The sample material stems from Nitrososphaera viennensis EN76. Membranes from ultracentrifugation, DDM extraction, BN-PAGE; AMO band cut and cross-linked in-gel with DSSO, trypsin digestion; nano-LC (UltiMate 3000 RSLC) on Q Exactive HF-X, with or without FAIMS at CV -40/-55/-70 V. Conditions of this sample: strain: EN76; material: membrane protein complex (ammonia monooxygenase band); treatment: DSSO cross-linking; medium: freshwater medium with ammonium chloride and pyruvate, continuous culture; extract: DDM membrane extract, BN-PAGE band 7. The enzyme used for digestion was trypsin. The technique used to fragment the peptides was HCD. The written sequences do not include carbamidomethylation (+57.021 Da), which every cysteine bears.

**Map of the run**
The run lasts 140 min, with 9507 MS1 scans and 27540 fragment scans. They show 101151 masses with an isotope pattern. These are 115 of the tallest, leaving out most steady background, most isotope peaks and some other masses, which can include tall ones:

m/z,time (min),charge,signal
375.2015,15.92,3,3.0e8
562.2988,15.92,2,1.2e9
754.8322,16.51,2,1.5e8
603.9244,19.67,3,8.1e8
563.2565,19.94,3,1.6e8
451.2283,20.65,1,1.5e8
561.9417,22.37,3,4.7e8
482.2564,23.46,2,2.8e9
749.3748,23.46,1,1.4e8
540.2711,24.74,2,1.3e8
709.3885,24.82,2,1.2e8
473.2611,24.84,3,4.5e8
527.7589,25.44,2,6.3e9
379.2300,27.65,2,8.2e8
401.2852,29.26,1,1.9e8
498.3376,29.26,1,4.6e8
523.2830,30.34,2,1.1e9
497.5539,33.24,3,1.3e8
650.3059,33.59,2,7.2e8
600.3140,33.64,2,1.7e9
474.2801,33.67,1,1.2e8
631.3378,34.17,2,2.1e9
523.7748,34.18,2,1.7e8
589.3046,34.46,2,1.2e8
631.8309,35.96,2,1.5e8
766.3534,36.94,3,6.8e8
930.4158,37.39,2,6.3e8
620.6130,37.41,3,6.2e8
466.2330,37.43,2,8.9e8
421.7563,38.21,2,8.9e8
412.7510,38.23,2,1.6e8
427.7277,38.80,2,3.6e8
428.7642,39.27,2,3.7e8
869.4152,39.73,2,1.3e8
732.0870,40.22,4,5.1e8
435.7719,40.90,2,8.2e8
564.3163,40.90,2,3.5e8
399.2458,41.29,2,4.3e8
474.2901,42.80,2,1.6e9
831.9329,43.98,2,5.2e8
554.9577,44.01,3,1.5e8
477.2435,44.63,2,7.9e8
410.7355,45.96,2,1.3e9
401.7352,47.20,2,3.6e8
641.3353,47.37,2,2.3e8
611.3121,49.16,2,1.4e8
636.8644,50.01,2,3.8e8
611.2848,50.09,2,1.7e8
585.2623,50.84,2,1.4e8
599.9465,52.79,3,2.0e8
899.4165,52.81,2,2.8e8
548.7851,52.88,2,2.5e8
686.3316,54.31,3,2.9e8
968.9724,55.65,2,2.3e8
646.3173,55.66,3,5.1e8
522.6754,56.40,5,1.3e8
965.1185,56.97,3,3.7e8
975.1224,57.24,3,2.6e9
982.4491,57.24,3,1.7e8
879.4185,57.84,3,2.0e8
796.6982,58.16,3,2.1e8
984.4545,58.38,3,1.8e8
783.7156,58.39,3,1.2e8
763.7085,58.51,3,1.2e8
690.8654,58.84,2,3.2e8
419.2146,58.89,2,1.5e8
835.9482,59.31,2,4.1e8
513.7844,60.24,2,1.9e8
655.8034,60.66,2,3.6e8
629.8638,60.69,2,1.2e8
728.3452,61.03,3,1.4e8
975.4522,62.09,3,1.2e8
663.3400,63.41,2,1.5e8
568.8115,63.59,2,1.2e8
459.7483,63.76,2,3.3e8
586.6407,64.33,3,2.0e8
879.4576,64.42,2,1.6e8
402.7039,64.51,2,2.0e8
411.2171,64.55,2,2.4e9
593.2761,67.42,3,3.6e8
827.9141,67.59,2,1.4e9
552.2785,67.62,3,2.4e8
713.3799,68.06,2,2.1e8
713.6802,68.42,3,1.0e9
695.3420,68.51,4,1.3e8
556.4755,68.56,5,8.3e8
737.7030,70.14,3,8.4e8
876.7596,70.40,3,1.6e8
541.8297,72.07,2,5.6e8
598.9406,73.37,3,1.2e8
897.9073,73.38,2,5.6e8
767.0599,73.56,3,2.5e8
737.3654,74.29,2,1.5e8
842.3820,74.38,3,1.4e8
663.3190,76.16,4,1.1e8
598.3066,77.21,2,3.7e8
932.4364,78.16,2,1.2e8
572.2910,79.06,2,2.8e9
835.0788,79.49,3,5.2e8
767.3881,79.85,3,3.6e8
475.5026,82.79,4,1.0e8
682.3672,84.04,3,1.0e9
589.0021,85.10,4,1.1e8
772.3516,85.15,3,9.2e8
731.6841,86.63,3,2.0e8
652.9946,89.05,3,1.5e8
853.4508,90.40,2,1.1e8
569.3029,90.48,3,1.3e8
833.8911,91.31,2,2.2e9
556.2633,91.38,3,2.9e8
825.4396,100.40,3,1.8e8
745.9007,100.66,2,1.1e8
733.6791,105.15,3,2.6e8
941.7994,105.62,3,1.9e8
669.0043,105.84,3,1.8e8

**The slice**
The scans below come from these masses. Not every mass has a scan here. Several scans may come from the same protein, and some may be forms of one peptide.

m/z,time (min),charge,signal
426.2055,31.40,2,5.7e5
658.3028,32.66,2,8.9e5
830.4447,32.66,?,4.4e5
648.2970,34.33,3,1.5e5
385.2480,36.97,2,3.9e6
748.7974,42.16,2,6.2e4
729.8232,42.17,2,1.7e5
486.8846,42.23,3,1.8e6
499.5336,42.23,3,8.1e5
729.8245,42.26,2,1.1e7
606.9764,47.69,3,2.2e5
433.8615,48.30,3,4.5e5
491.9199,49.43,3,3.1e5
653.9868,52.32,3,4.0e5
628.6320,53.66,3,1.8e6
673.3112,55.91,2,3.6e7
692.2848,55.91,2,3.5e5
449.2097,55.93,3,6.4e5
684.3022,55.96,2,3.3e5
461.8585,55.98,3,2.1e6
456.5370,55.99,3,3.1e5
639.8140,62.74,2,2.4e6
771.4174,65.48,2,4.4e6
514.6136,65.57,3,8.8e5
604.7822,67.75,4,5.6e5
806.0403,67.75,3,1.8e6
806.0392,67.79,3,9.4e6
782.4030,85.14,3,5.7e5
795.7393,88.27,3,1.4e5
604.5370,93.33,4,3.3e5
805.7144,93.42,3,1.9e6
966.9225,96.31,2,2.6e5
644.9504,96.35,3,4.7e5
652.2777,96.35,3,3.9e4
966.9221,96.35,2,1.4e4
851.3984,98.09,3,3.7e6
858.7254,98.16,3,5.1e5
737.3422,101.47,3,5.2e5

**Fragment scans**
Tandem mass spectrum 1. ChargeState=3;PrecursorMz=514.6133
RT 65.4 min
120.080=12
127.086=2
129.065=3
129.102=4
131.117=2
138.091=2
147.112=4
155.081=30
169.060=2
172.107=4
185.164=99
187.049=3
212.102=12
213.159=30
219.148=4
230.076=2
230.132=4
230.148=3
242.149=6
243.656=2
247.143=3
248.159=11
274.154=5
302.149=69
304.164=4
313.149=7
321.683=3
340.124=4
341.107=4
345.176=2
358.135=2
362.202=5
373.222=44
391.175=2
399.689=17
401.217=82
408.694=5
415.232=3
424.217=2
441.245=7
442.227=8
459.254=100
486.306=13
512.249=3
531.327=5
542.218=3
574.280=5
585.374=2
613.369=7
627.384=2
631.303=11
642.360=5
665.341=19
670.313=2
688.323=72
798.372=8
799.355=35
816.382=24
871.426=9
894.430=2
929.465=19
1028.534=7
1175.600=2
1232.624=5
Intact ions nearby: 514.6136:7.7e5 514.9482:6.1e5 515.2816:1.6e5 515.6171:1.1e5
Peak identities: 147.112 -> y1; 248.159 -> y2; 362.202 -> y3; 459.254 -> y4; 230.132 -> y4++; 574.280 -> y5; 631.303 -> y6; 688.323 -> y7; 816.382 -> y8; 408.694 -> y8++; 929.465 -> y9; 1028.534 -> y10; 1175.600 -> y11; 1232.624 -> y12; 665.341 -> y13++; 213.159 -> b2; 613.369 -> b6; 129.102 -> y1-H2O; 230.148 -> y2-H2O; 345.176 -> y3-NH3; 441.245 -> y4-H2O; 442.227 -> y4-NH3; 670.313 -> y7-H2O; 798.372 -> y8-H2O; 799.355 -> y8-NH3; 399.689 -> y8-H2O++; 185.164 -> a2; 585.374 -> a6; 127.086 -> internal PG-CO; 155.081 -> internal PG; 212.102 -> internal PN; 219.148 -> internal FV-CO; 230.076 -> internal GGD; 242.149 -> internal IQ; 247.143 -> internal FV; 302.149 -> internal PGF; 304.164 -> internal GFV; 313.149 -> internal PNT; 358.135 -> internal QGGD; 401.217 -> internal VPGF; 642.360 -> internal PGFVIQ; 120.080 -> immonium F
Hits:
- LVPGFVIQGGDPNTK	very high, 99%

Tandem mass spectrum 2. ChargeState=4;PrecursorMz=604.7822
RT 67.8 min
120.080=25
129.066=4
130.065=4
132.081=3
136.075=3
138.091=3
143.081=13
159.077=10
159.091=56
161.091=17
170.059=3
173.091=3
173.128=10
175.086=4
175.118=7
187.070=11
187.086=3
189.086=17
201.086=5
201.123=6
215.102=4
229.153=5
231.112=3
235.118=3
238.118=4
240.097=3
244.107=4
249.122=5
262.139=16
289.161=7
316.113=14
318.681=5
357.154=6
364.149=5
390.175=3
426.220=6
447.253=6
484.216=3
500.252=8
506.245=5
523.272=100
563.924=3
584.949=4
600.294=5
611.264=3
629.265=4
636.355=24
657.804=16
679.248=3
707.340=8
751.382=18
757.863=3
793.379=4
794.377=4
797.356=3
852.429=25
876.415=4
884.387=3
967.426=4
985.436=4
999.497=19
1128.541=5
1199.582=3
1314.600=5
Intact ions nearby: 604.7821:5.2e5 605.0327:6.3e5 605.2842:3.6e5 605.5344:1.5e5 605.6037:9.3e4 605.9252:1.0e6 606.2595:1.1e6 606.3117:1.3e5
Peak identities: 175.118 -> y1; 289.161 -> y2; 426.220 -> y3; 523.272 -> y4; 262.139 -> y4++; 636.355 -> y5; 318.681 -> y5++; 751.382 -> y6; 852.429 -> y7; 999.497 -> y8; 500.252 -> y8++; 1128.541 -> y9; 1199.582 -> y10; 600.294 -> y10++; 1314.600 -> y11; 657.804 -> y11++; 707.340 -> y12++; 757.863 -> y13++; 189.086 -> b2; 506.245 -> y4-NH3; 876.415 -> y16-H2O++; 357.154 -> b3-H2O; 629.265 -> b7-H2O; 884.387 -> b10-H2O; 985.436 -> b11-H2O; 161.091 -> a2; 159.077 -> internal GT; 173.091 -> internal AE-CO; 173.128 -> internal TV-CO; 187.070 -> internal DA; 201.086 -> internal AE; 201.123 -> internal TV; 215.102 -> internal VD; 231.112 -> internal FT-H2O; 235.118 -> internal PH; 244.107 -> internal WG; 249.122 -> internal FT; 316.113 -> internal DAE; 364.149 -> internal FTD; 120.080 -> immonium F; 159.091 -> immonium W
Hits:
- STWGTGGPGTTVDAEFTDIPHNR	very high, 99%

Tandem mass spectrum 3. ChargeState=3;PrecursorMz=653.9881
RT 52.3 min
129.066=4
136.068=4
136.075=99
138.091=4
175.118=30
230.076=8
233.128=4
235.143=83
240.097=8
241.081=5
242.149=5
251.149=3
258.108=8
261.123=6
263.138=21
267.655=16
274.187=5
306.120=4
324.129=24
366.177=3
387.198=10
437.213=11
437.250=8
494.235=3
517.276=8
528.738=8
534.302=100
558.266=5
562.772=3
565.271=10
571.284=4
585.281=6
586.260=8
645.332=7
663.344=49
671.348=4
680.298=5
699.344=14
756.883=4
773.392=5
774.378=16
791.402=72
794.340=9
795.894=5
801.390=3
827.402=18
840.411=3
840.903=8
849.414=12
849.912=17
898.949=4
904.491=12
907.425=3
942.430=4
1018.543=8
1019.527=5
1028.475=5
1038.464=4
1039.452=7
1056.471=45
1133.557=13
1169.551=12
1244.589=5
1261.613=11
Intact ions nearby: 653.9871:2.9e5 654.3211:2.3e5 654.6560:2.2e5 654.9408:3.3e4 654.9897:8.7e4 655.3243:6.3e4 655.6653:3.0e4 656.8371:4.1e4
Peak identities: 175.118 -> y1; 274.187 -> y2; 437.250 -> y3; 534.302 -> y4; 267.655 -> y4++; 663.344 -> y5; 791.402 -> y6; 904.491 -> y7; 1133.557 -> y9; 1261.613 -> y10; 849.414 -> y14++; 898.949 -> y15++; 263.138 -> b2; 586.260 -> b5; 699.344 -> b6; 827.402 -> b7; 942.430 -> b8; 1056.471 -> b9; 528.738 -> b9++; 1169.551 -> b10; 585.281 -> b10++; 517.276 -> y4-NH3; 645.332 -> y5-H2O; 773.392 -> y6-H2O; 774.378 -> y6-NH3; 387.198 -> y6-H2O++; 1244.589 -> y10-NH3; 840.411 -> y14-H2O++; 840.903 -> y14-NH3++; 1038.464 -> b9-H2O; 1039.452 -> b9-NH3; 235.143 -> a2; 558.266 -> a5; 671.348 -> a6; 1028.475 -> a9; 230.076 -> internal N(deam)N; 233.128 -> internal PY-CO; 240.097 -> internal QE-H2O; 242.149 -> internal IQ; 251.149 -> internal HI; 258.108 -> internal QE; 261.123 -> internal PY; 324.129 -> internal ADH; 366.177 -> internal DHI; 437.213 -> internal ADHI; 494.235 -> internal DHIQ; 136.075 -> immonium Y; 849.912 -> y14++ 13C
Hits:
- YVADHIQN(deam)NIQEPYVR	high, 95%
- YVADHIQNN(deam)IQEPYVR	very low, 5%
The site of the modification is ambiguous.

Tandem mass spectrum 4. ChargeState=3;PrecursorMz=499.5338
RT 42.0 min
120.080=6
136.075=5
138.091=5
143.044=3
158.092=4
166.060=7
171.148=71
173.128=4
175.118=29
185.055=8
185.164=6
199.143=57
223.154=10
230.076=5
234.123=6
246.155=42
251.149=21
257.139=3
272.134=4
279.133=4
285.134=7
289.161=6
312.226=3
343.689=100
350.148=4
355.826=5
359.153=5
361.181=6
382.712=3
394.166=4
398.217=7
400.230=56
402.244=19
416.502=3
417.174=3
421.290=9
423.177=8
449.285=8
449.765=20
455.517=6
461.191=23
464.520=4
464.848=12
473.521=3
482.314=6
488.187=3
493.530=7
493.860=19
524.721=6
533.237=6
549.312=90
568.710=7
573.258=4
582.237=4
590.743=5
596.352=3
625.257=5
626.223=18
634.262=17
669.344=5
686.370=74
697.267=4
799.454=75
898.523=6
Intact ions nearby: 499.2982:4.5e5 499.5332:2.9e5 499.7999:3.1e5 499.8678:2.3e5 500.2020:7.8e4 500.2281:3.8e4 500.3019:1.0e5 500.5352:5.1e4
Peak identities: 175.118 -> y1; 246.155 -> y2; 361.181 -> y3; 533.237 -> y9++; 590.743 -> y10++; 394.166 -> y10+++; 634.262 -> y11++; 423.177 -> y11+++; 461.191 -> y12+++; 230.076 -> b2; 158.092 -> y1-NH3; 524.721 -> y9-NH3++; 582.237 -> y10-NH3++; 625.257 -> y11-H2O++; 493.530 -> prec-H2O+++; 493.860 -> prec-NH3+++
Hits:
- DNSDQIVNPDDAR with a calcium ion in place of two protons (+37.947 Da) (unlocalised)	high, 90%

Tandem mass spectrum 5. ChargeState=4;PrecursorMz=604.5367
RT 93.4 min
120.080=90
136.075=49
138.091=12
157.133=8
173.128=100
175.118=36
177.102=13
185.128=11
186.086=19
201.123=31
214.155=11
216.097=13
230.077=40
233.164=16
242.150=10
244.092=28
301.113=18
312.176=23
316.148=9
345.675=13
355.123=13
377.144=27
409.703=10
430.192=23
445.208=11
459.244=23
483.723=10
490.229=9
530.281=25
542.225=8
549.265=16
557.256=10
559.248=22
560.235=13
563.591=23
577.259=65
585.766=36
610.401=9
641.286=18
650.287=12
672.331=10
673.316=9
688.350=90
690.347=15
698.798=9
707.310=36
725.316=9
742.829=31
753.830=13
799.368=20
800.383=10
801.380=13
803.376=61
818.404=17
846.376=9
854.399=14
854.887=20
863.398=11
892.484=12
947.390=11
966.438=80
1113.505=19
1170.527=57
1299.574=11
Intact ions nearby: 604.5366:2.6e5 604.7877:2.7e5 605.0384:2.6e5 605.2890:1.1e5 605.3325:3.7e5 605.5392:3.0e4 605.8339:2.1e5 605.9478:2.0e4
Peak identities: 175.118 -> y1; 312.176 -> y2; 459.244 -> y3; 530.281 -> y4; 688.350 -> y6; 803.376 -> y7; 966.438 -> y8; 483.723 -> y8++; 1113.505 -> y9; 557.256 -> y9++; 1170.527 -> y10; 585.766 -> y10++; 1299.574 -> y11; 650.287 -> y11++; 707.310 -> y12++; 742.829 -> y13++; 799.368 -> y14++; 863.398 -> y15++; 201.123 -> b2; 316.148 -> b3; 430.192 -> b4; 577.259 -> b5; 690.347 -> b6; 818.404 -> b7; 641.286 -> y11-H2O++; 698.798 -> y12-NH3++; 854.399 -> y15-H2O++; 854.887 -> y15-NH3++; 559.248 -> b5-H2O; 560.235 -> b5-NH3; 672.331 -> b6-H2O; 673.316 -> b6-NH3; 800.383 -> b7-H2O; 801.380 -> b7-NH3; 173.128 -> a2; 549.265 -> a5; 157.133 -> internal LA-CO; 185.128 -> internal LA; 186.086 -> internal AN; 214.155 -> internal IQ-CO; 216.097 -> internal NE-CO; 230.077 -> internal DN; 242.150 -> internal IQ; 244.092 -> internal NE; 301.113 -> internal NEG; 377.144 -> internal DNF; 490.229 -> internal DNFI; 120.080 -> immonium F; 136.075 -> immonium Y
Hits:
- TVDNFIQLANEGFYDGTAFHR	very high, 99%

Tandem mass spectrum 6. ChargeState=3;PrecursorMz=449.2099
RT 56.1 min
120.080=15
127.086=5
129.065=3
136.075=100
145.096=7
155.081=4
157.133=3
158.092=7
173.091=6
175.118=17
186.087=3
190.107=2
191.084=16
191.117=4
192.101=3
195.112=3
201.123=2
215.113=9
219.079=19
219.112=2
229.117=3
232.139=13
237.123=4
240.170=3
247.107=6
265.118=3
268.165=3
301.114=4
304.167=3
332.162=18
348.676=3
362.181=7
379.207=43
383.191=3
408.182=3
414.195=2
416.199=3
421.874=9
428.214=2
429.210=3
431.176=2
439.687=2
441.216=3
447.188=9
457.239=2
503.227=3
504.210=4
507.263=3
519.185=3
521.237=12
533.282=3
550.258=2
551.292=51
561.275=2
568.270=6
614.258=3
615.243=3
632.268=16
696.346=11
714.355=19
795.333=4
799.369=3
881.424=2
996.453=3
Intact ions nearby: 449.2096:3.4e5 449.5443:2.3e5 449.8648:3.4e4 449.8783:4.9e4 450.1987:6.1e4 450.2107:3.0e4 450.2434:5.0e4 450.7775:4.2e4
Peak identities: 175.118 -> y1; 232.139 -> y2; 379.207 -> y3; 190.107 -> y3++; 551.292 -> y5; 714.355 -> y6; 219.079 -> b2; 332.162 -> b3; 447.188 -> b4; 504.210 -> b5; 632.268 -> b6; 795.333 -> b7; 158.092 -> y1-NH3; 215.113 -> y2-NH3; 362.181 -> y3-NH3; 533.282 -> y5-H2O; 696.346 -> y6-H2O; 348.676 -> y6-H2O++; 881.424 -> y8-H2O; 441.216 -> y8-H2O++; 996.453 -> y9-H2O; 155.081 -> b2-CH4SO; 268.165 -> b3-CH4SO; 383.191 -> b4-CH4SO; 568.270 -> b6-CH4SO; 614.258 -> b6-H2O; 615.243 -> b6-NH3; 191.084 -> a2; 304.167 -> a3; 145.096 -> internal TA-CO; 173.091 -> internal TA; 186.087 -> internal GQ; 191.117 -> internal AF-CO; 201.123 -> internal LD-CO; 219.112 -> internal AF; 229.117 -> internal LD; 237.123 -> internal YT-CO; 247.107 -> internal YT-H2O; 265.118 -> internal YT; 301.114 -> internal DGQ; 414.195 -> internal LDGQ; 120.080 -> immonium F; 136.075 -> immonium Y
Hits:
- M(ox)ALDGQYTAFGR	very high, 99%

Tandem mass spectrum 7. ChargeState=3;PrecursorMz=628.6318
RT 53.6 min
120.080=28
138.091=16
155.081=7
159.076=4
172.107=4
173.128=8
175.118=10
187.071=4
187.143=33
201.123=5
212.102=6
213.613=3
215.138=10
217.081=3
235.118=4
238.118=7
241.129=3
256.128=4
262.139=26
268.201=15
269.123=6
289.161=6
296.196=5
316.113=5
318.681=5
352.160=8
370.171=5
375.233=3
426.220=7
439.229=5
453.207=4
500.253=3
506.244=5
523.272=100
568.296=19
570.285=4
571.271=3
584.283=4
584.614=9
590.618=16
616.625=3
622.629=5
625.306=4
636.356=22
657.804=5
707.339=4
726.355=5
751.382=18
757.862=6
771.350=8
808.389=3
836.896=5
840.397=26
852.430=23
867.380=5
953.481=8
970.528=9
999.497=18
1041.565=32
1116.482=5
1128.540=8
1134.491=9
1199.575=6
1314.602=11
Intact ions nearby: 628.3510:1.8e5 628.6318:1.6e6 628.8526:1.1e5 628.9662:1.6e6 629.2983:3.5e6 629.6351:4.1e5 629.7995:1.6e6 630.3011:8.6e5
Relative to scan 2, this peptide measures about 532.23 Da lighter. The peaks in common include that scan's y8, y8++, y9, y10, y11, y11++, y12++ and y13++.
Peak identities: 175.118 -> y1; 289.161 -> y2; 426.220 -> y3; 213.613 -> y3++; 523.272 -> y4; 262.139 -> y4++; 636.356 -> y5; 318.681 -> y5++; 751.382 -> y6; 852.430 -> y7; 999.497 -> y8; 500.253 -> y8++; 1128.540 -> y9; 1199.575 -> y10; 1314.602 -> y11; 657.804 -> y11++; 707.339 -> y12++; 757.862 -> y13++; 808.389 -> y14++; 836.896 -> y15++; 590.618 -> y16+++; 212.102 -> b3; 269.123 -> b4; 370.171 -> b5; 570.285 -> b7; 506.244 -> y4-NH3; 352.160 -> b5-H2O; 453.207 -> b6-H2O; 867.380 -> b10-H2O; 241.129 -> a4; 622.629 -> prec-H2O+++; 155.081 -> internal GP; 159.076 -> internal GT; 173.128 -> internal TV-CO; 187.071 -> internal DA; 201.123 -> internal TV; 217.081 -> internal TD; 235.118 -> internal PH; 238.118 -> internal PGT-H2O; 256.128 -> internal PGT; 316.113 -> internal DAE; 571.271 -> internal PGTTVD; 120.080 -> immonium F
Hits:
- GGPGTTVDAEFTDIPHNR	very high, 99%

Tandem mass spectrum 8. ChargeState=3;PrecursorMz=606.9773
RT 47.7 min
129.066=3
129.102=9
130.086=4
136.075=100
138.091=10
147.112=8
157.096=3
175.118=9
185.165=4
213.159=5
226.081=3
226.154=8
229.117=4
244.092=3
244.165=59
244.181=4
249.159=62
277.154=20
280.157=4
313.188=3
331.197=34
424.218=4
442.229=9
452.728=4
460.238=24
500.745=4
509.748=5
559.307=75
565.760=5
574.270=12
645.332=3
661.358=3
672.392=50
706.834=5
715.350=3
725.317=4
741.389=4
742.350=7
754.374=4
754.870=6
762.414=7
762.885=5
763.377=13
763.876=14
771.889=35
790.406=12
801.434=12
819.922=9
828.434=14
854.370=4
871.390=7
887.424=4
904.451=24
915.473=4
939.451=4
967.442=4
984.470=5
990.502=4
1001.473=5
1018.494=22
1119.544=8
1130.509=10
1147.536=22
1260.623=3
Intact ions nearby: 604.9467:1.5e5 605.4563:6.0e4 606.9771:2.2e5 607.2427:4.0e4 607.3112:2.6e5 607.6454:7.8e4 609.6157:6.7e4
Peak identities: 147.112 -> y1; 244.165 -> y2; 331.197 -> y3; 460.238 -> y4; 559.307 -> y5; 280.157 -> y5++; 672.392 -> y6; 801.434 -> y7; 915.473 -> y8; 715.350 -> y12++; 771.889 -> y13++; 828.434 -> y14++; 277.154 -> b2; 661.358 -> b5; 790.406 -> b6; 904.451 -> b7; 452.728 -> b7++; 1018.494 -> b8; 509.748 -> b8++; 1147.536 -> b9; 574.270 -> b9++; 1260.623 -> b10; 129.102 -> y1-H2O; 130.086 -> y1-NH3; 226.154 -> y2-H2O; 313.188 -> y3-H2O; 157.096 -> y3-H2O++; 442.229 -> y4-H2O; 706.834 -> y12-NH3++; 762.885 -> y13-H2O++; 763.377 -> y13-NH3++; 819.922 -> y14-NH3++; 887.424 -> b7-NH3; 1001.473 -> b8-NH3; 500.745 -> b8-H2O++; 1130.509 -> b9-NH3; 565.760 -> b9-NH3++; 249.159 -> a2; 762.414 -> a6; 990.502 -> a8; 1119.544 -> a9; 185.165 -> internal IV-CO; 213.159 -> internal IV; 226.081 -> internal EN-H2O; 229.117 -> internal VE; 244.092 -> internal EN; 136.075 -> immonium Y; 763.876 -> y13-NH3++ 13C
Hits:
- YLLRDENNEIVESPK	very high, 99%

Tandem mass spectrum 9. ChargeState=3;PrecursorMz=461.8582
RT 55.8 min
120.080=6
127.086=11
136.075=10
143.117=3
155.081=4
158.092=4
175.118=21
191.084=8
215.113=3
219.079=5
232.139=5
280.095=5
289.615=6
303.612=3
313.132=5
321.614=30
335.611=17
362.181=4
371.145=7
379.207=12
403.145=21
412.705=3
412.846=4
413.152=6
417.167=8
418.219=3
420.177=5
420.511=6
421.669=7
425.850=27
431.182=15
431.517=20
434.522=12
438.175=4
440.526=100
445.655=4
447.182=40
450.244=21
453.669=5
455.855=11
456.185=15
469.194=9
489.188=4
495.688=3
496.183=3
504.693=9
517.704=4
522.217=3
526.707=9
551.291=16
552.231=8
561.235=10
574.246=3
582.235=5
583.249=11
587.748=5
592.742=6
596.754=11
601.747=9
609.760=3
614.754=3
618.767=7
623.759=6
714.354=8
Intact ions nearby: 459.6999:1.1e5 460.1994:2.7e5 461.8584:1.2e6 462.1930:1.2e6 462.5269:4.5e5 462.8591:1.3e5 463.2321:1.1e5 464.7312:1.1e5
Against scan 6, this peptide measures about 37.94 Da heavier. Recurring here: scan 6's b2, y1, y2, y3, y5 and y6.
Peak identities: 175.118 -> y1; 232.139 -> y2; 379.207 -> y3; 450.244 -> y4; 551.291 -> y5; 714.354 -> y6; 526.707 -> y9++; 583.249 -> y10++; 618.767 -> y11++; 412.846 -> y11+++; 219.079 -> b2; 158.092 -> y1-NH3; 215.113 -> y2-NH3; 362.181 -> y3-NH3; 412.705 -> y7-H2O++; 517.704 -> y9-H2O++; 574.246 -> y10-H2O++; 609.760 -> y11-H2O++; 155.081 -> b2-CH4SO; 191.084 -> a2; 440.526 -> prec-CH4SO+++; 455.855 -> prec-H2O+++; 456.185 -> prec-NH3+++; 120.080 -> immonium F; 136.075 -> immonium Y
Hits:
- M(ox)ALDGQYTAFGR, carrying a calcium ion in place of two protons (+37.947 Da) at an undetermined site	high, 90%

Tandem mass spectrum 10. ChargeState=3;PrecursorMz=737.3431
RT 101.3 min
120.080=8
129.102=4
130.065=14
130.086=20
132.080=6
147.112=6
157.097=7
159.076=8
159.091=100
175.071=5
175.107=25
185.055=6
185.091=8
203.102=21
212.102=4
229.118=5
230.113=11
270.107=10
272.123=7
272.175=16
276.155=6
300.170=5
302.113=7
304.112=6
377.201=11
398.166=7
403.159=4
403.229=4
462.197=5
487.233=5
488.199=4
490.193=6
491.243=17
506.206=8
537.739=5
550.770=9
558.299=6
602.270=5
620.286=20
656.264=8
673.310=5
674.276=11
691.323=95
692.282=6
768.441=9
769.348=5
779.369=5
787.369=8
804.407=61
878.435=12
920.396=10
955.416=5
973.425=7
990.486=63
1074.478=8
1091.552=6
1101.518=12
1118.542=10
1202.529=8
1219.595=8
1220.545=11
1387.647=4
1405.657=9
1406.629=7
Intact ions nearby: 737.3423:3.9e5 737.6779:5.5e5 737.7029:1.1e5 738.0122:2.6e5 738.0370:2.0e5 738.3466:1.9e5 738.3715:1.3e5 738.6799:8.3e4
Peak identities: 147.112 -> y1; 276.155 -> y2; 377.201 -> y3; 491.243 -> y4; 620.286 -> y5; 691.323 -> y6; 804.407 -> y7; 990.486 -> y8; 1118.542 -> y9; 1219.595 -> y10; 1405.657 -> y12; 203.102 -> b2; 506.206 -> b5; 692.282 -> b6; 920.396 -> b8; 1220.545 -> b11; 1406.629 -> b12; 129.102 -> y1-H2O; 130.086 -> y1-NH3; 602.270 -> y5-H2O; 673.310 -> y6-H2O; 487.233 -> y8-NH3++; 1101.518 -> y9-NH3; 550.770 -> y9-H2O++; 1387.647 -> y12-H2O; 185.091 -> b2-H2O; 272.123 -> b3-H2O; 488.199 -> b5-H2O; 674.276 -> b6-H2O; 973.425 -> b9-H2O; 1074.478 -> b10-H2O; 1202.529 -> b11-H2O; 175.107 -> a2; 212.102 -> internal TQ-H2O; 229.118 -> internal ID; 230.113 -> internal TQ; 272.175 -> internal WI-CO; 300.170 -> internal WI; 302.113 -> internal DW; 304.112 -> internal STD; 403.159 -> internal TDW; 490.193 -> internal STDW; 159.091 -> immonium W
Hits:
- TTSTDWIDATQWIAENTEK	very high, 99%

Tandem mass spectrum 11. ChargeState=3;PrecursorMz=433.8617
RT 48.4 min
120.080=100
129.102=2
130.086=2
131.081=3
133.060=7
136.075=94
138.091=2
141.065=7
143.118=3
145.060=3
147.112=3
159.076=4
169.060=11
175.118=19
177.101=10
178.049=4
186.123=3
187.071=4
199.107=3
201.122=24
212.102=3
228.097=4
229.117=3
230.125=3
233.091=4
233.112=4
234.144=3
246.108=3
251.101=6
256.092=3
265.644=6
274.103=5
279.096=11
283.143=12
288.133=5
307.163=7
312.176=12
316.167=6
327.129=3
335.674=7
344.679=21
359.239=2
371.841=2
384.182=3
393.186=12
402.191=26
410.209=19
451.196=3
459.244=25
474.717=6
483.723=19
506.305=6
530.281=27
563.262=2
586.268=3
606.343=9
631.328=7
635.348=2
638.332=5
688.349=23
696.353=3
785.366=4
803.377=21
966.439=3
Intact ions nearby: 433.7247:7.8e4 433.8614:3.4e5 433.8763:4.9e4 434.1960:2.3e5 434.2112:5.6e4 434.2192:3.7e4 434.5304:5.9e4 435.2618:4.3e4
Compared with scan 5, the neutral mass is about 1115.55 Da lighter. The peaks in common include that scan's y1, y2, y3, y4, y6, y7, y8 and y8++.
Peak identities: 175.118 -> y1; 312.176 -> y2; 459.244 -> y3; 230.125 -> y3++; 530.281 -> y4; 265.644 -> y4++; 631.328 -> y5; 316.167 -> y5++; 688.349 -> y6; 344.679 -> y6++; 803.377 -> y7; 402.191 -> y7++; 966.439 -> y8; 483.723 -> y8++; 371.841 -> y9+++; 187.071 -> b2; 307.163 -> y5-H2O++; 335.674 -> y6-H2O++; 785.366 -> y7-H2O; 393.186 -> y7-H2O++; 474.717 -> y8-H2O++; 169.060 -> b2-H2O; 159.076 -> a2; 251.101 -> internal YD-CO; 256.092 -> internal DGT-H2O; 274.103 -> internal DGT; 279.096 -> internal YD; 120.080 -> immonium F; 136.075 -> immonium Y
Hits:
- EGFYDGTAFHR	very high, 99%

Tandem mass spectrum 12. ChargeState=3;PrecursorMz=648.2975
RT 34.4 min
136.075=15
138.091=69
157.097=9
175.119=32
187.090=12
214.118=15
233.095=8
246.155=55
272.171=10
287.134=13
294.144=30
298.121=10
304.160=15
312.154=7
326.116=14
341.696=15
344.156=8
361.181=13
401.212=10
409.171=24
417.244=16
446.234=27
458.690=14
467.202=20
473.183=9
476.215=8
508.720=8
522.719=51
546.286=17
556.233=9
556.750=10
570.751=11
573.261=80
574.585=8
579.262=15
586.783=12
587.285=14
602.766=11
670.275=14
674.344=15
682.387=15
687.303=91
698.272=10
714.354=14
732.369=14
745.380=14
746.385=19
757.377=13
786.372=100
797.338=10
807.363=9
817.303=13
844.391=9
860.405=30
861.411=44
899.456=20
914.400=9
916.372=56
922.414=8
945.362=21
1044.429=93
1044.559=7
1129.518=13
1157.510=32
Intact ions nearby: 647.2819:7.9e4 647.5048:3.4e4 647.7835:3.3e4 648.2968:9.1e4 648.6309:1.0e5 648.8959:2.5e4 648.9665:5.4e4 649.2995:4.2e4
Compared with scan 4, this peptide measures about 446.29 Da heavier. The peaks in common include that scan's y1, y2 and y3.
Peak identities: 175.119 -> y1; 246.155 -> y2; 361.181 -> y3; 573.261 -> y5; 287.134 -> y5++; 687.303 -> y6; 344.156 -> y6++; 786.372 -> y7; 899.456 -> y8; 922.414 -> y17++; 157.097 -> b2; 214.118 -> b3; 916.372 -> b9; 458.690 -> b9++; 1044.429 -> b10; 522.719 -> b10++; 1157.510 -> b11; 579.262 -> b11++; 556.233 -> y5-NH3; 670.275 -> y6-NH3; 570.751 -> b11-NH3++; 1129.518 -> a11
Hits:
- VGGDRDNSDQIVNPDDAR	very high, 99%

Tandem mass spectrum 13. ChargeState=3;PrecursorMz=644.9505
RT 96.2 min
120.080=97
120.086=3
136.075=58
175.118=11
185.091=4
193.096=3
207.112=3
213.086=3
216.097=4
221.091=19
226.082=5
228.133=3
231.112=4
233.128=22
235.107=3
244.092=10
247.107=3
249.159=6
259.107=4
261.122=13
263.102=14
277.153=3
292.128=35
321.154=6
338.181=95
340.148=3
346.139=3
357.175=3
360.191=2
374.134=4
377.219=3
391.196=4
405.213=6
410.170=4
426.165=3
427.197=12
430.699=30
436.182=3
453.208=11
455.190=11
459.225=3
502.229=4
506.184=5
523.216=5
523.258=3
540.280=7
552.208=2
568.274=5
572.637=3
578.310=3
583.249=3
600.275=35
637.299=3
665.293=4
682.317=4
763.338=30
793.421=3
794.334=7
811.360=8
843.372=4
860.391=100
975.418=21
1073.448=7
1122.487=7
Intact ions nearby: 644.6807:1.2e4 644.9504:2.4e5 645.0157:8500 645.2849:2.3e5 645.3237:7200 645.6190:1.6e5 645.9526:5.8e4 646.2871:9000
Peak identities: 175.118 -> y1; 338.181 -> y2; 453.208 -> y3; 600.275 -> y4; 763.338 -> y5; 860.391 -> y6; 430.699 -> y6++; 975.418 -> y7; 1122.487 -> y8; 221.091 -> b2; 292.128 -> b3; 455.190 -> b4; 568.274 -> b5; 682.317 -> b6; 811.360 -> b7; 1073.448 -> b9; 321.154 -> y2-NH3; 436.182 -> y3-NH3; 583.249 -> y4-NH3; 843.372 -> y6-NH3; 665.293 -> b6-NH3; 794.334 -> b7-NH3; 193.096 -> a2; 427.197 -> a4; 540.280 -> a5; 185.091 -> internal DP-CO; 207.112 -> internal AY-CO; 213.086 -> internal DP; 216.097 -> internal NE-CO; 226.082 -> internal NE-H2O; 228.133 -> internal LN; 233.128 -> internal PY-CO; 235.107 -> internal AY; 244.092 -> internal NE; 249.159 -> internal YL-CO; 261.122 -> internal PY; 263.102 -> internal FD; 277.153 -> internal YL; 357.175 -> internal LNE; 391.196 -> internal YLN; 405.213 -> internal GAYL; 426.165 -> internal YFD; 506.184 -> internal NEFD; 523.216 -> internal FDPY; 120.080 -> immonium F; 136.075 -> immonium Y
Hits:
- YGAYLNEFDPYFDYR	very high, 99%

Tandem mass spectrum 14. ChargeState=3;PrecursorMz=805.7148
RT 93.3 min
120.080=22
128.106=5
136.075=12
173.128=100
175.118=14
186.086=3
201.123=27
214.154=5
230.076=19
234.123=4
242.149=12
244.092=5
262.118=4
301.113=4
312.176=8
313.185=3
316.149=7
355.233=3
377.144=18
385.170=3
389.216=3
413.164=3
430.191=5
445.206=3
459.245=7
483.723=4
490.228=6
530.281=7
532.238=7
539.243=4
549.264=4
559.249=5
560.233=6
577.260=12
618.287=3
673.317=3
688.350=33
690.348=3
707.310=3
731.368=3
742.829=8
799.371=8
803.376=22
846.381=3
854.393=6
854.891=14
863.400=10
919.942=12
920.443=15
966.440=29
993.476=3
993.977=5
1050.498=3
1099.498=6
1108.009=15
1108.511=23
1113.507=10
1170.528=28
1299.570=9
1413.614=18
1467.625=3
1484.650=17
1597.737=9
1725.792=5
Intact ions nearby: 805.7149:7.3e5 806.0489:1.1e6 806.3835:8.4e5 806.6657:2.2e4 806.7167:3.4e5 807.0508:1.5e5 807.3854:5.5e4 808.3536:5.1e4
Same neutral mass as scan 5, in a different charge state and at about the same time. Recurring here: scan 5's y8++, y9, y10, y11, y12++, y13++, y14++ and y15++.
Peak identities: 175.118 -> y1; 312.176 -> y2; 459.245 -> y3; 530.281 -> y4; 688.350 -> y6; 803.376 -> y7; 966.440 -> y8; 483.723 -> y8++; 1113.507 -> y9; 1170.528 -> y10; 1299.570 -> y11; 1413.614 -> y12; 707.310 -> y12++; 1484.650 -> y13; 742.829 -> y13++; 1597.737 -> y14; 799.371 -> y14++; 1725.792 -> y15; 863.400 -> y15++; 919.942 -> y16++; 993.476 -> y17++; 1050.498 -> y18++; 1108.009 -> y19++; 201.123 -> b2; 316.149 -> b3; 430.191 -> b4; 577.260 -> b5; 690.348 -> b6; 1467.625 -> y13-NH3; 854.393 -> y15-H2O++; 854.891 -> y15-NH3++; 1099.498 -> y19-NH3++; 413.164 -> b4-NH3; 559.249 -> b5-H2O; 560.233 -> b5-NH3; 673.317 -> b6-NH3; 173.128 -> a2; 549.264 -> a5; 186.086 -> internal AN; 214.154 -> internal IQ-CO; 230.076 -> internal DN; 234.123 -> internal NF-CO; 242.149 -> internal IQ; 244.092 -> internal NE; 262.118 -> internal NF; 301.113 -> internal NEG; 313.185 -> internal QLA; 355.233 -> internal IQL; 377.144 -> internal DNF; 389.216 -> internal FIQ; 490.228 -> internal DNFI; 120.080 -> immonium F; 136.075 -> immonium Y; 920.443 -> y16++ 13C; 993.977 -> y17++ 13C; 1108.511 -> y19++ 13C
Hits:
- TVDNFIQLANEGFYDGTAFHR	very high, 99%

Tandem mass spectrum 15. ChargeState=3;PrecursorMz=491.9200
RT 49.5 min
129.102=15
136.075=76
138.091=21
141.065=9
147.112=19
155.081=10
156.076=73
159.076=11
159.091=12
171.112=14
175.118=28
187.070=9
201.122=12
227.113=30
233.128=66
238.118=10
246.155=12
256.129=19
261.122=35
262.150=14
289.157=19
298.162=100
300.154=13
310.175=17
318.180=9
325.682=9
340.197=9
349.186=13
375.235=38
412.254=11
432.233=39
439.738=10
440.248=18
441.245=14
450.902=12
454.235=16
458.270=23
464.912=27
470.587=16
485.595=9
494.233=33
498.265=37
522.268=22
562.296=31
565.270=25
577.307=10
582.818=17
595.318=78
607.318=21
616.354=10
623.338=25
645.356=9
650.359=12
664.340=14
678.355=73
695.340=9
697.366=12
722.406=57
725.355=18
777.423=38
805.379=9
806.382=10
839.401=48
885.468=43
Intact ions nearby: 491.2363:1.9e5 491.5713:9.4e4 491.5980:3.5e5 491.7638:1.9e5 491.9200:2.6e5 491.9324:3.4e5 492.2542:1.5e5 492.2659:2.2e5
Peak identities: 175.118 -> y1; 262.150 -> y2; 375.235 -> y3; 522.268 -> y4; 318.180 -> y5++; 562.296 -> b4; 725.355 -> b5; 839.401 -> b6; 458.270 -> y4-CH4SO; 697.366 -> a5; 470.587 -> prec-CH4SO+++; 136.075 -> immonium Y
Hits:
- IREYYNLM(ox)ISR	very high, 99%

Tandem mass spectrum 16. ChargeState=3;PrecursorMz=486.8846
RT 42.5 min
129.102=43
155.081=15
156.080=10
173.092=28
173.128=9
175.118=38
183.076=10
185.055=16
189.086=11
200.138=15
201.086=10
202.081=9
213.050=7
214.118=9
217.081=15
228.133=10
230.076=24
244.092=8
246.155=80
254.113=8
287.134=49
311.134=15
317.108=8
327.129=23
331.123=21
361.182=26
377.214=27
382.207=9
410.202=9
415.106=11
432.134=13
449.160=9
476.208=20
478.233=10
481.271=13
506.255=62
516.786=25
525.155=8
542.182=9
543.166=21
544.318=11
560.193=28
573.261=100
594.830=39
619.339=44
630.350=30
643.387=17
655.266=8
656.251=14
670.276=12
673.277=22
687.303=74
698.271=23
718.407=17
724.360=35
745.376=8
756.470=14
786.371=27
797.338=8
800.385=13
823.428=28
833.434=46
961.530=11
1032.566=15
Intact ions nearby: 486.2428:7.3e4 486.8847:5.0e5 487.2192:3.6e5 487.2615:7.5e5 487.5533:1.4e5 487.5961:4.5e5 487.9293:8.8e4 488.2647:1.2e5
Against scan 4, this peptide measures about 37.95 Da lighter. Shared peaks include scan 4's b2, y1, y2 and y3.
Peak identities: 175.118 -> y1; 246.155 -> y2; 361.182 -> y3; 476.208 -> y4; 573.261 -> y5; 287.134 -> y5++; 687.303 -> y6; 786.371 -> y7; 230.076 -> b2; 317.108 -> b3; 432.134 -> b4; 560.193 -> b5; 673.277 -> b6; 670.276 -> y6-NH3; 213.050 -> b2-NH3; 415.106 -> b4-NH3; 542.182 -> b5-H2O; 543.166 -> b5-NH3; 655.266 -> b6-H2O; 656.251 -> b6-NH3; 202.081 -> a2; 214.118 -> internal VN; 244.092 -> internal DQ; 327.129 -> internal NPD; 331.123 -> internal SDQ
Hits:
- DNSDQIVNPDDAR	very high, 99%
Further peaks fit a co-eluting peptide: EAAGVAKDVLETTR, 3+, precursor 487.26. Ions: 201.086 -> b2; 377.214 -> y3; 506.255 -> y4; 619.339 -> y5; 718.407 -> y6; 833.434 -> y7; 961.530 -> y8; 1032.566 -> y9

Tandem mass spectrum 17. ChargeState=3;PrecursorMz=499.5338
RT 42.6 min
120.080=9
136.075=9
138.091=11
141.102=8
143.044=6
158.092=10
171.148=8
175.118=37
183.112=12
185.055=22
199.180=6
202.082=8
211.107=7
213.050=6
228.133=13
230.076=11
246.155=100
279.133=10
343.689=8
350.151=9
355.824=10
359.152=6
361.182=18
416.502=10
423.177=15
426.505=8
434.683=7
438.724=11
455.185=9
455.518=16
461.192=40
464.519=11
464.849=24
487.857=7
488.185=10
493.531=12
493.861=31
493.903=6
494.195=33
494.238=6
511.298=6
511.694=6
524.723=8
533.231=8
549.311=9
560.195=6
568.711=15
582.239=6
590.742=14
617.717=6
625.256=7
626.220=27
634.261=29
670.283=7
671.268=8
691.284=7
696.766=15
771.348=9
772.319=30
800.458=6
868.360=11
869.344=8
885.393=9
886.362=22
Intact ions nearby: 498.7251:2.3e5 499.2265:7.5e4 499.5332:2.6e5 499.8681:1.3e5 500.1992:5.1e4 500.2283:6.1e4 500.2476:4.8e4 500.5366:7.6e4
Peak identities: nothing assigned
Hits: not identified

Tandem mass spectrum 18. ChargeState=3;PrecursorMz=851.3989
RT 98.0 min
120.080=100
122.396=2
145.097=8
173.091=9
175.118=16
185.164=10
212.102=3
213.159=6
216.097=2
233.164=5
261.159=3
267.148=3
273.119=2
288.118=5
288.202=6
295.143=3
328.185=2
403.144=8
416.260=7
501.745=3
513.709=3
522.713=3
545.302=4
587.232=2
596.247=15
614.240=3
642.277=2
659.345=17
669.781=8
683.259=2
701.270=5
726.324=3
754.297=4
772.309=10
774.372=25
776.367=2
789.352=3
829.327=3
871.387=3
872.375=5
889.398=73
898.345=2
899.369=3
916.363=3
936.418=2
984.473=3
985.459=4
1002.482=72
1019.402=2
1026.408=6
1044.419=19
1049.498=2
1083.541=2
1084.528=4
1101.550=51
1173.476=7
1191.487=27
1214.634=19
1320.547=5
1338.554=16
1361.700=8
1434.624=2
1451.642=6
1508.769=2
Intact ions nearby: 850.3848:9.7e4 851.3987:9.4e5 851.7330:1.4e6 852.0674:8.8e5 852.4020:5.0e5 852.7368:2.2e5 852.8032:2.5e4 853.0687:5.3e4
Peak identities: 175.118 -> y1; 288.202 -> y2; 416.260 -> y3; 545.302 -> y4; 659.345 -> y5; 774.372 -> y6; 889.398 -> y7; 1002.482 -> y8; 501.745 -> y8++; 1101.550 -> y9; 1214.634 -> y10; 1361.700 -> y11; 1508.769 -> y12; 173.091 -> b2; 288.118 -> b3; 403.144 -> b4; 614.240 -> b6; 701.270 -> b7; 772.309 -> b8; 829.327 -> b9; 916.363 -> b10; 1044.419 -> b11; 1191.487 -> b12; 1338.554 -> b13; 1451.642 -> b14; 871.387 -> y7-H2O; 872.375 -> y7-NH3; 984.473 -> y8-H2O; 985.459 -> y8-NH3; 1083.541 -> y9-H2O; 1084.528 -> y9-NH3; 683.259 -> b7-H2O; 754.297 -> b8-H2O; 898.345 -> b10-H2O; 1026.408 -> b11-H2O; 1173.476 -> b12-H2O; 1320.547 -> b13-H2O; 1434.624 -> b14-NH3; 145.097 -> a2; 185.164 -> internal IV-CO; 212.102 -> internal PN; 213.159 -> internal IV; 216.097 -> internal SQ; 233.164 -> internal FI-CO; 261.159 -> internal FI; 267.148 -> internal FF-CO; 273.119 -> internal NSA; 295.143 -> internal FF; 328.185 -> internal VLD; 120.080 -> immonium F
Hits:
- TADDPNSAGSQFFIVLDDNEQIR	very high, 99%

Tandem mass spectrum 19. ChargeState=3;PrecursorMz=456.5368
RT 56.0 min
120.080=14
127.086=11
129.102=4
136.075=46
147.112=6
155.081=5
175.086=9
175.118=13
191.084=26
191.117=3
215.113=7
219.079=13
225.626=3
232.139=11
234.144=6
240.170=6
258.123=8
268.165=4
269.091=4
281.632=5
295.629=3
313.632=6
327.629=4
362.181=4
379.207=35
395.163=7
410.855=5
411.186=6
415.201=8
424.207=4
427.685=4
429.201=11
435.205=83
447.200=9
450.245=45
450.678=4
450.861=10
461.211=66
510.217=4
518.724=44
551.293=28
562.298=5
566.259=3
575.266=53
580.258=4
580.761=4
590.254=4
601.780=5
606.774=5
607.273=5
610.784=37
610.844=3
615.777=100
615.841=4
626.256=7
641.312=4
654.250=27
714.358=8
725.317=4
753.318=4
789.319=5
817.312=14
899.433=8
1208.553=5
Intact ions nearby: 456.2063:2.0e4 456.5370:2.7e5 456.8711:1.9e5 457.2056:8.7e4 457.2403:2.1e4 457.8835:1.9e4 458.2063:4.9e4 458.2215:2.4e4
Compared with scan 6, this peptide measures about 21.98 Da heavier. Shared peaks include scan 6's b2, y1, y2, y3, y5 and y6. Shifted by that mass: scan 6's b6 to 654.250, b7 to 817.312.
Peak identities: 175.118 -> y1; 232.139 -> y2; 379.207 -> y3; 450.245 -> y4; 225.626 -> y4++; 551.293 -> y5; 714.358 -> y6; 899.433 -> y8; 518.724 -> y9++; 575.266 -> y10++; 610.784 -> y11++; 219.079 -> b2; 654.250 -> b6; 817.312 -> b7; 215.113 -> y2-NH3; 362.181 -> y3-NH3; 566.259 -> y10-H2O++; 601.780 -> y11-H2O++; 155.081 -> b2-CH4SO; 268.165 -> b3-CH4SO; 590.254 -> b6-CH4SO; 753.318 -> b7-CH4SO; 191.084 -> a2; 626.256 -> a6; 789.319 -> a7; 435.205 -> prec-CH4SO+++; 450.861 -> prec-NH3+++; 120.080 -> immonium F; 136.075 -> immonium Y
Hits:
- M(ox)ALDGQYTAFGR + a sodium ion in place of a proton (+21.982 Da) (site open)	high, 90%

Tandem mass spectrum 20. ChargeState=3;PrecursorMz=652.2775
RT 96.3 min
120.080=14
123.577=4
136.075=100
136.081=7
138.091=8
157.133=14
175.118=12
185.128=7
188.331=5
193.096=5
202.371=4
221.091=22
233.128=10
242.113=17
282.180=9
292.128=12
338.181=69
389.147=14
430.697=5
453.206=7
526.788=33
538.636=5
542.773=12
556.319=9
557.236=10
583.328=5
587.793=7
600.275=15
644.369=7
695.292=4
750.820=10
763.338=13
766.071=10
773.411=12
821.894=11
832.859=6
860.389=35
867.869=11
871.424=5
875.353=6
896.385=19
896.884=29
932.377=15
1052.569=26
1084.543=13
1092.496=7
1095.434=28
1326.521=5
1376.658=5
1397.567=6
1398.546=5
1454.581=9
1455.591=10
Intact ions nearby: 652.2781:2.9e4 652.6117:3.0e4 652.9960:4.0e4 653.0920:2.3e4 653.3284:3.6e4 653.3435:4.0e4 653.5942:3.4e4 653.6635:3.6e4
Against scan 13, this peptide measures about 21.98 Da heavier. Shared peaks include that scan's b3, y1, y2, y3, y4, y5, y6 and y6++. Moved by the same mass: scan 13's b9 to 1095.434.
Peak identities: 175.118 -> y1; 338.181 -> y2; 453.206 -> y3; 600.275 -> y4; 763.338 -> y5; 860.389 -> y6; 430.697 -> y6++; 750.820 -> y11++; 867.869 -> y13++; 896.385 -> y14++; 221.091 -> b2; 292.128 -> b3; 1095.434 -> b9; 193.096 -> a2; 120.080 -> immonium F; 136.075 -> immonium Y; 896.884 -> y14++ 13C
Hits:
- YGAYLNEFDPYFDYR and a sodium ion in place of a proton (+21.982 Da), position not fixed by the fragments	high, 90%

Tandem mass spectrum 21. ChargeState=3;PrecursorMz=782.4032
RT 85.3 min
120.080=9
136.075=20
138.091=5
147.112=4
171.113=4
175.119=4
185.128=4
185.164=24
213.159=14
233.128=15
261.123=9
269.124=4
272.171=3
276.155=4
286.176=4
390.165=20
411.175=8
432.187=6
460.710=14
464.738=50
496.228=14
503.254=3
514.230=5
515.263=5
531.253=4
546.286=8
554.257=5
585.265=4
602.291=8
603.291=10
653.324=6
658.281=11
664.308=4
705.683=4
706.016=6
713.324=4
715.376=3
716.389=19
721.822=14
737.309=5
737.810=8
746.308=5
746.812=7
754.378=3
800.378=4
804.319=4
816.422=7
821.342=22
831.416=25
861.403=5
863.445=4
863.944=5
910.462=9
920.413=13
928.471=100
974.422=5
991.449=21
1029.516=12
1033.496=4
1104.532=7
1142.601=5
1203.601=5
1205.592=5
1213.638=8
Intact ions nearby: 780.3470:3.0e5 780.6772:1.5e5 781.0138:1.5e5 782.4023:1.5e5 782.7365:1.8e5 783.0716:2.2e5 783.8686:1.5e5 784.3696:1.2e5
Peak identities: 147.112 -> y1; 276.155 -> y2; 546.286 -> y5; 716.389 -> y7; 831.416 -> y8; 928.471 -> y9; 464.738 -> y9++; 1029.516 -> y10; 515.263 -> y10++; 1142.601 -> y11; 1213.638 -> y12; 213.159 -> b2; 1033.496 -> b9; 1203.601 -> b11; 910.462 -> y9-H2O; 863.445 -> y17-H2O++; 185.164 -> a2; 171.113 -> internal VA; 185.128 -> internal AL; 233.128 -> internal PY-CO; 261.123 -> internal PY; 269.124 -> internal PGN; 286.176 -> internal ALT; 390.165 -> internal PYE; 432.187 -> internal PGNY; 531.253 -> internal PGNYV; 554.257 -> internal PN(deam)GIGN; 602.291 -> internal PGNYVA; 658.281 -> internal PYEPGN; 136.075 -> immonium Y; 863.944 -> y17-H2O++ 13C
Hits:
- LVPYEPGNYVALTPN(deam)GIGNVEK	very high, 99%

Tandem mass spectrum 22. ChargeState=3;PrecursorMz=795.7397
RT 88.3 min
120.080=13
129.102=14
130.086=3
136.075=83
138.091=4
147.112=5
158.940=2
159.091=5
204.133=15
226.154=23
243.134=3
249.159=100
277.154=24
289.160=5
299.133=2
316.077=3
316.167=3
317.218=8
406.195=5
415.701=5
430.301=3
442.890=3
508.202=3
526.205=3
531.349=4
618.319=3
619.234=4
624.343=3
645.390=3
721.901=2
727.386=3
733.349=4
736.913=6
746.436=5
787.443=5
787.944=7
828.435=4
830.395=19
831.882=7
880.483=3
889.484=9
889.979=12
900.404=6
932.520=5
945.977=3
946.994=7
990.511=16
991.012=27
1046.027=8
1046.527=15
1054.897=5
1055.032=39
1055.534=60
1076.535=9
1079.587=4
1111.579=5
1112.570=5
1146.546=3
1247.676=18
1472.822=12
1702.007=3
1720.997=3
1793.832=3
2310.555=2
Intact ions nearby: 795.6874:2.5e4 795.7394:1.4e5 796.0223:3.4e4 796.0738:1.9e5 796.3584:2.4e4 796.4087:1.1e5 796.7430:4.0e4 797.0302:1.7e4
Peak identities: 147.112 -> y1; 204.133 -> y2; 317.218 -> y3; 430.301 -> y4; 531.349 -> y5; 645.390 -> y6; 746.436 -> y7; 932.520 -> y8; 1079.587 -> y9; 1247.676 -> y11; 624.343 -> y11++; 1472.822 -> y13; 736.913 -> y13++; 787.443 -> y14++; 889.484 -> y16++; 946.994 -> y17++; 990.511 -> y18++; 1055.032 -> y19++; 1111.579 -> y20++; 277.154 -> b2; 406.195 -> b3; 129.102 -> y1-H2O; 130.086 -> y1-NH3; 880.483 -> y16-H2O++; 1046.027 -> y19-H2O++; 1046.527 -> y19-NH3++; 249.159 -> a2; 226.154 -> internal PK; 243.134 -> internal IE; 316.167 -> internal PAF; 727.386 -> internal PKPAFW; 120.080 -> immonium F; 136.075 -> immonium Y; 159.091 -> immonium W; 787.944 -> y14++ 13C; 889.979 -> y16++ 13C; 991.012 -> y18++ 13C; 1055.534 -> y19++ 13C
Hits:
- YIESDGFTPKPAFWTNTLLGK	very high, 99%

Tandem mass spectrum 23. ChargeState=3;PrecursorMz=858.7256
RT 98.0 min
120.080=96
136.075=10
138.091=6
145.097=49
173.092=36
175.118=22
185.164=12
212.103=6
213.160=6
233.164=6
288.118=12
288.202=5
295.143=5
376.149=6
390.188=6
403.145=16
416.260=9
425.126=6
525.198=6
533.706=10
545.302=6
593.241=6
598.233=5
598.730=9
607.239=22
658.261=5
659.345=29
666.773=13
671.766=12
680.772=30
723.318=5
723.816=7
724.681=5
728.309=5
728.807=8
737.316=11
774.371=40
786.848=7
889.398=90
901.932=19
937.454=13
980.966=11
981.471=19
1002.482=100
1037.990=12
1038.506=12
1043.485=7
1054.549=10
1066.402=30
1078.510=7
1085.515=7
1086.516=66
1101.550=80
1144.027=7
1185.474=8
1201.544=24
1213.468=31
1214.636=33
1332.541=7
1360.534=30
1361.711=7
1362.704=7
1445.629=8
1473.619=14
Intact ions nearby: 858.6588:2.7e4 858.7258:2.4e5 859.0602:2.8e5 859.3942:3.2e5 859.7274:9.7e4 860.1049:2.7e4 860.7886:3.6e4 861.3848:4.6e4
Peak identities: nothing assigned
Hits: no confident match

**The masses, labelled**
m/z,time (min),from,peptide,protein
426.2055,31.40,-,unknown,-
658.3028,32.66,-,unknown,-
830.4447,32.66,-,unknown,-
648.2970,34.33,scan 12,VGGDRDNSDQIVNPDDAR,dolichyl-phosphooligosaccharide-protein glycotransferase (A0A060HUN4)
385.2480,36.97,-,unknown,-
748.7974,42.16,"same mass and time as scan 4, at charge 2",DNSDQIVNPDDAR + a calcium ion in place of two protons (+37.947 Da) (site open),dolichyl-phosphooligosaccharide-protein glycotransferase (A0A060HUN4)
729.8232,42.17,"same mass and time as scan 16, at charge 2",DNSDQIVNPDDAR,dolichyl-phosphooligosaccharide-protein glycotransferase (A0A060HUN4)
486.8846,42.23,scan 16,DNSDQIVNPDDAR,dolichyl-phosphooligosaccharide-protein glycotransferase (A0A060HUN4)
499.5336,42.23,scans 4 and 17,DNSDQIVNPDDAR with a calcium ion in place of two protons (+37.947 Da) (unlocalised),dolichyl-phosphooligosaccharide-protein glycotransferase (A0A060HUN4)
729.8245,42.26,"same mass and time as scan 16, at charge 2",DNSDQIVNPDDAR,dolichyl-phosphooligosaccharide-protein glycotransferase (A0A060HUN4)
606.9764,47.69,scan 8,YLLRDENNEIVESPK,nrdZ
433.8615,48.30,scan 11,EGFYDGTAFHR,dolichyl-phosphooligosaccharide-protein glycotransferase (A0A060HUN4)
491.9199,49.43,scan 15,IREYYNLM(ox)ISR,nrdZ
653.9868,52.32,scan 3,YVADHIQN(deam)NIQEPYVR (site uncertain),nrdZ
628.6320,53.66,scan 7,GGPGTTVDAEFTDIPHNR,dolichyl-phosphooligosaccharide-protein glycotransferase (A0A060HUN4)
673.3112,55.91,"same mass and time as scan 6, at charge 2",M(ox)ALDGQYTAFGR,dolichyl-phosphooligosaccharide-protein glycotransferase (A0A060HUN4)
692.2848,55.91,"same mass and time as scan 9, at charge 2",M(ox)ALDGQYTAFGR + a calcium ion in place of two protons (+37.947 Da) (site open),dolichyl-phosphooligosaccharide-protein glycotransferase (A0A060HUN4)
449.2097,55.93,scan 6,M(ox)ALDGQYTAFGR,dolichyl-phosphooligosaccharide-protein glycotransferase (A0A060HUN4)
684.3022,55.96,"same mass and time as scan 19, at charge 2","M(ox)ALDGQYTAFGR, carrying a sodium ion in place of a proton (+21.982 Da) at an undetermined site",dolichyl-phosphooligosaccharide-protein glycotransferase (A0A060HUN4)
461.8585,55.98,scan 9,"M(ox)ALDGQYTAFGR and a calcium ion in place of two protons (+37.947 Da), position not fixed by the fragments",dolichyl-phosphooligosaccharide-protein glycotransferase (A0A060HUN4)
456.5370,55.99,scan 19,M(ox)ALDGQYTAFGR with a sodium ion in place of a proton (+21.982 Da); the site is not settled,dolichyl-phosphooligosaccharide-protein glycotransferase (A0A060HUN4)
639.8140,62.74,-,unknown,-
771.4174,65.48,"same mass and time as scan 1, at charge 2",LVPGFVIQGGDPNTK,dolichyl-phosphooligosaccharide-protein glycotransferase (A0A060HUN4)
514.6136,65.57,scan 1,LVPGFVIQGGDPNTK,dolichyl-phosphooligosaccharide-protein glycotransferase (A0A060HUN4)
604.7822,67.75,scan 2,STWGTGGPGTTVDAEFTDIPHNR,dolichyl-phosphooligosaccharide-protein glycotransferase (A0A060HUN4)
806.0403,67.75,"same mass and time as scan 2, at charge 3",STWGTGGPGTTVDAEFTDIPHNR,dolichyl-phosphooligosaccharide-protein glycotransferase (A0A060HUN4)
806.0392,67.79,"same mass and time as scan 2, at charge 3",STWGTGGPGTTVDAEFTDIPHNR,dolichyl-phosphooligosaccharide-protein glycotransferase (A0A060HUN4)
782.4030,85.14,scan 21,LVPYEPGNYVALTPN(deam)GIGNVEK,dolichyl-phosphooligosaccharide-protein glycotransferase (A0A060HUN4)
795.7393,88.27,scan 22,YIESDGFTPKPAFWTNTLLGK,dolichyl-phosphooligosaccharide-protein glycotransferase (A0A060HUN4)
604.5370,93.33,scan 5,TVDNFIQLANEGFYDGTAFHR,dolichyl-phosphooligosaccharide-protein glycotransferase (A0A060HUN4)
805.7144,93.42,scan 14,TVDNFIQLANEGFYDGTAFHR,dolichyl-phosphooligosaccharide-protein glycotransferase (A0A060HUN4)
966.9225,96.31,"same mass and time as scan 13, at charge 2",YGAYLNEFDPYFDYR,dolichyl-phosphooligosaccharide-protein glycotransferase (A0A060HUN4)
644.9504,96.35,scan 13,YGAYLNEFDPYFDYR,dolichyl-phosphooligosaccharide-protein glycotransferase (A0A060HUN4)
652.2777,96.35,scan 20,"YGAYLNEFDPYFDYR plus a sodium ion in place of a proton (+21.982 Da), site not determined",dolichyl-phosphooligosaccharide-protein glycotransferase (A0A060HUN4)
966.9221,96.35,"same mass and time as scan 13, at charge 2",YGAYLNEFDPYFDYR,dolichyl-phosphooligosaccharide-protein glycotransferase (A0A060HUN4)
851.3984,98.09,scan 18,TADDPNSAGSQFFIVLDDNEQIR,dolichyl-phosphooligosaccharide-protein glycotransferase (A0A060HUN4)
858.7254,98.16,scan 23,unknown,-
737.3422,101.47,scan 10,TTSTDWIDATQWIAENTEK,dolichyl-phosphooligosaccharide-protein glycotransferase (A0A060HUN4)

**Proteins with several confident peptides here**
- Scans 1, 2, 4, 5, 6, 7, 9, 10, 11, 12, 13, 14, 16, 18, 19, 20, 21 and 22: 13 peptides of dolichyl-phosphooligosaccharide-protein glycotransferase (NVIE_025270, A0A060HUN4). These scans cover residues 44-58, 499-517, 628-670, 772-807, 814-836, 844-878 and 895-912 of its 921 residues.
- Scans 3, 8 and 15: 3 peptides of Vitamin B12-dependent ribonucleotide reductase (nrdZ, A0A060HI75). These scans cover residues 200-214, 314-324 and 875-890 of its 971 residues.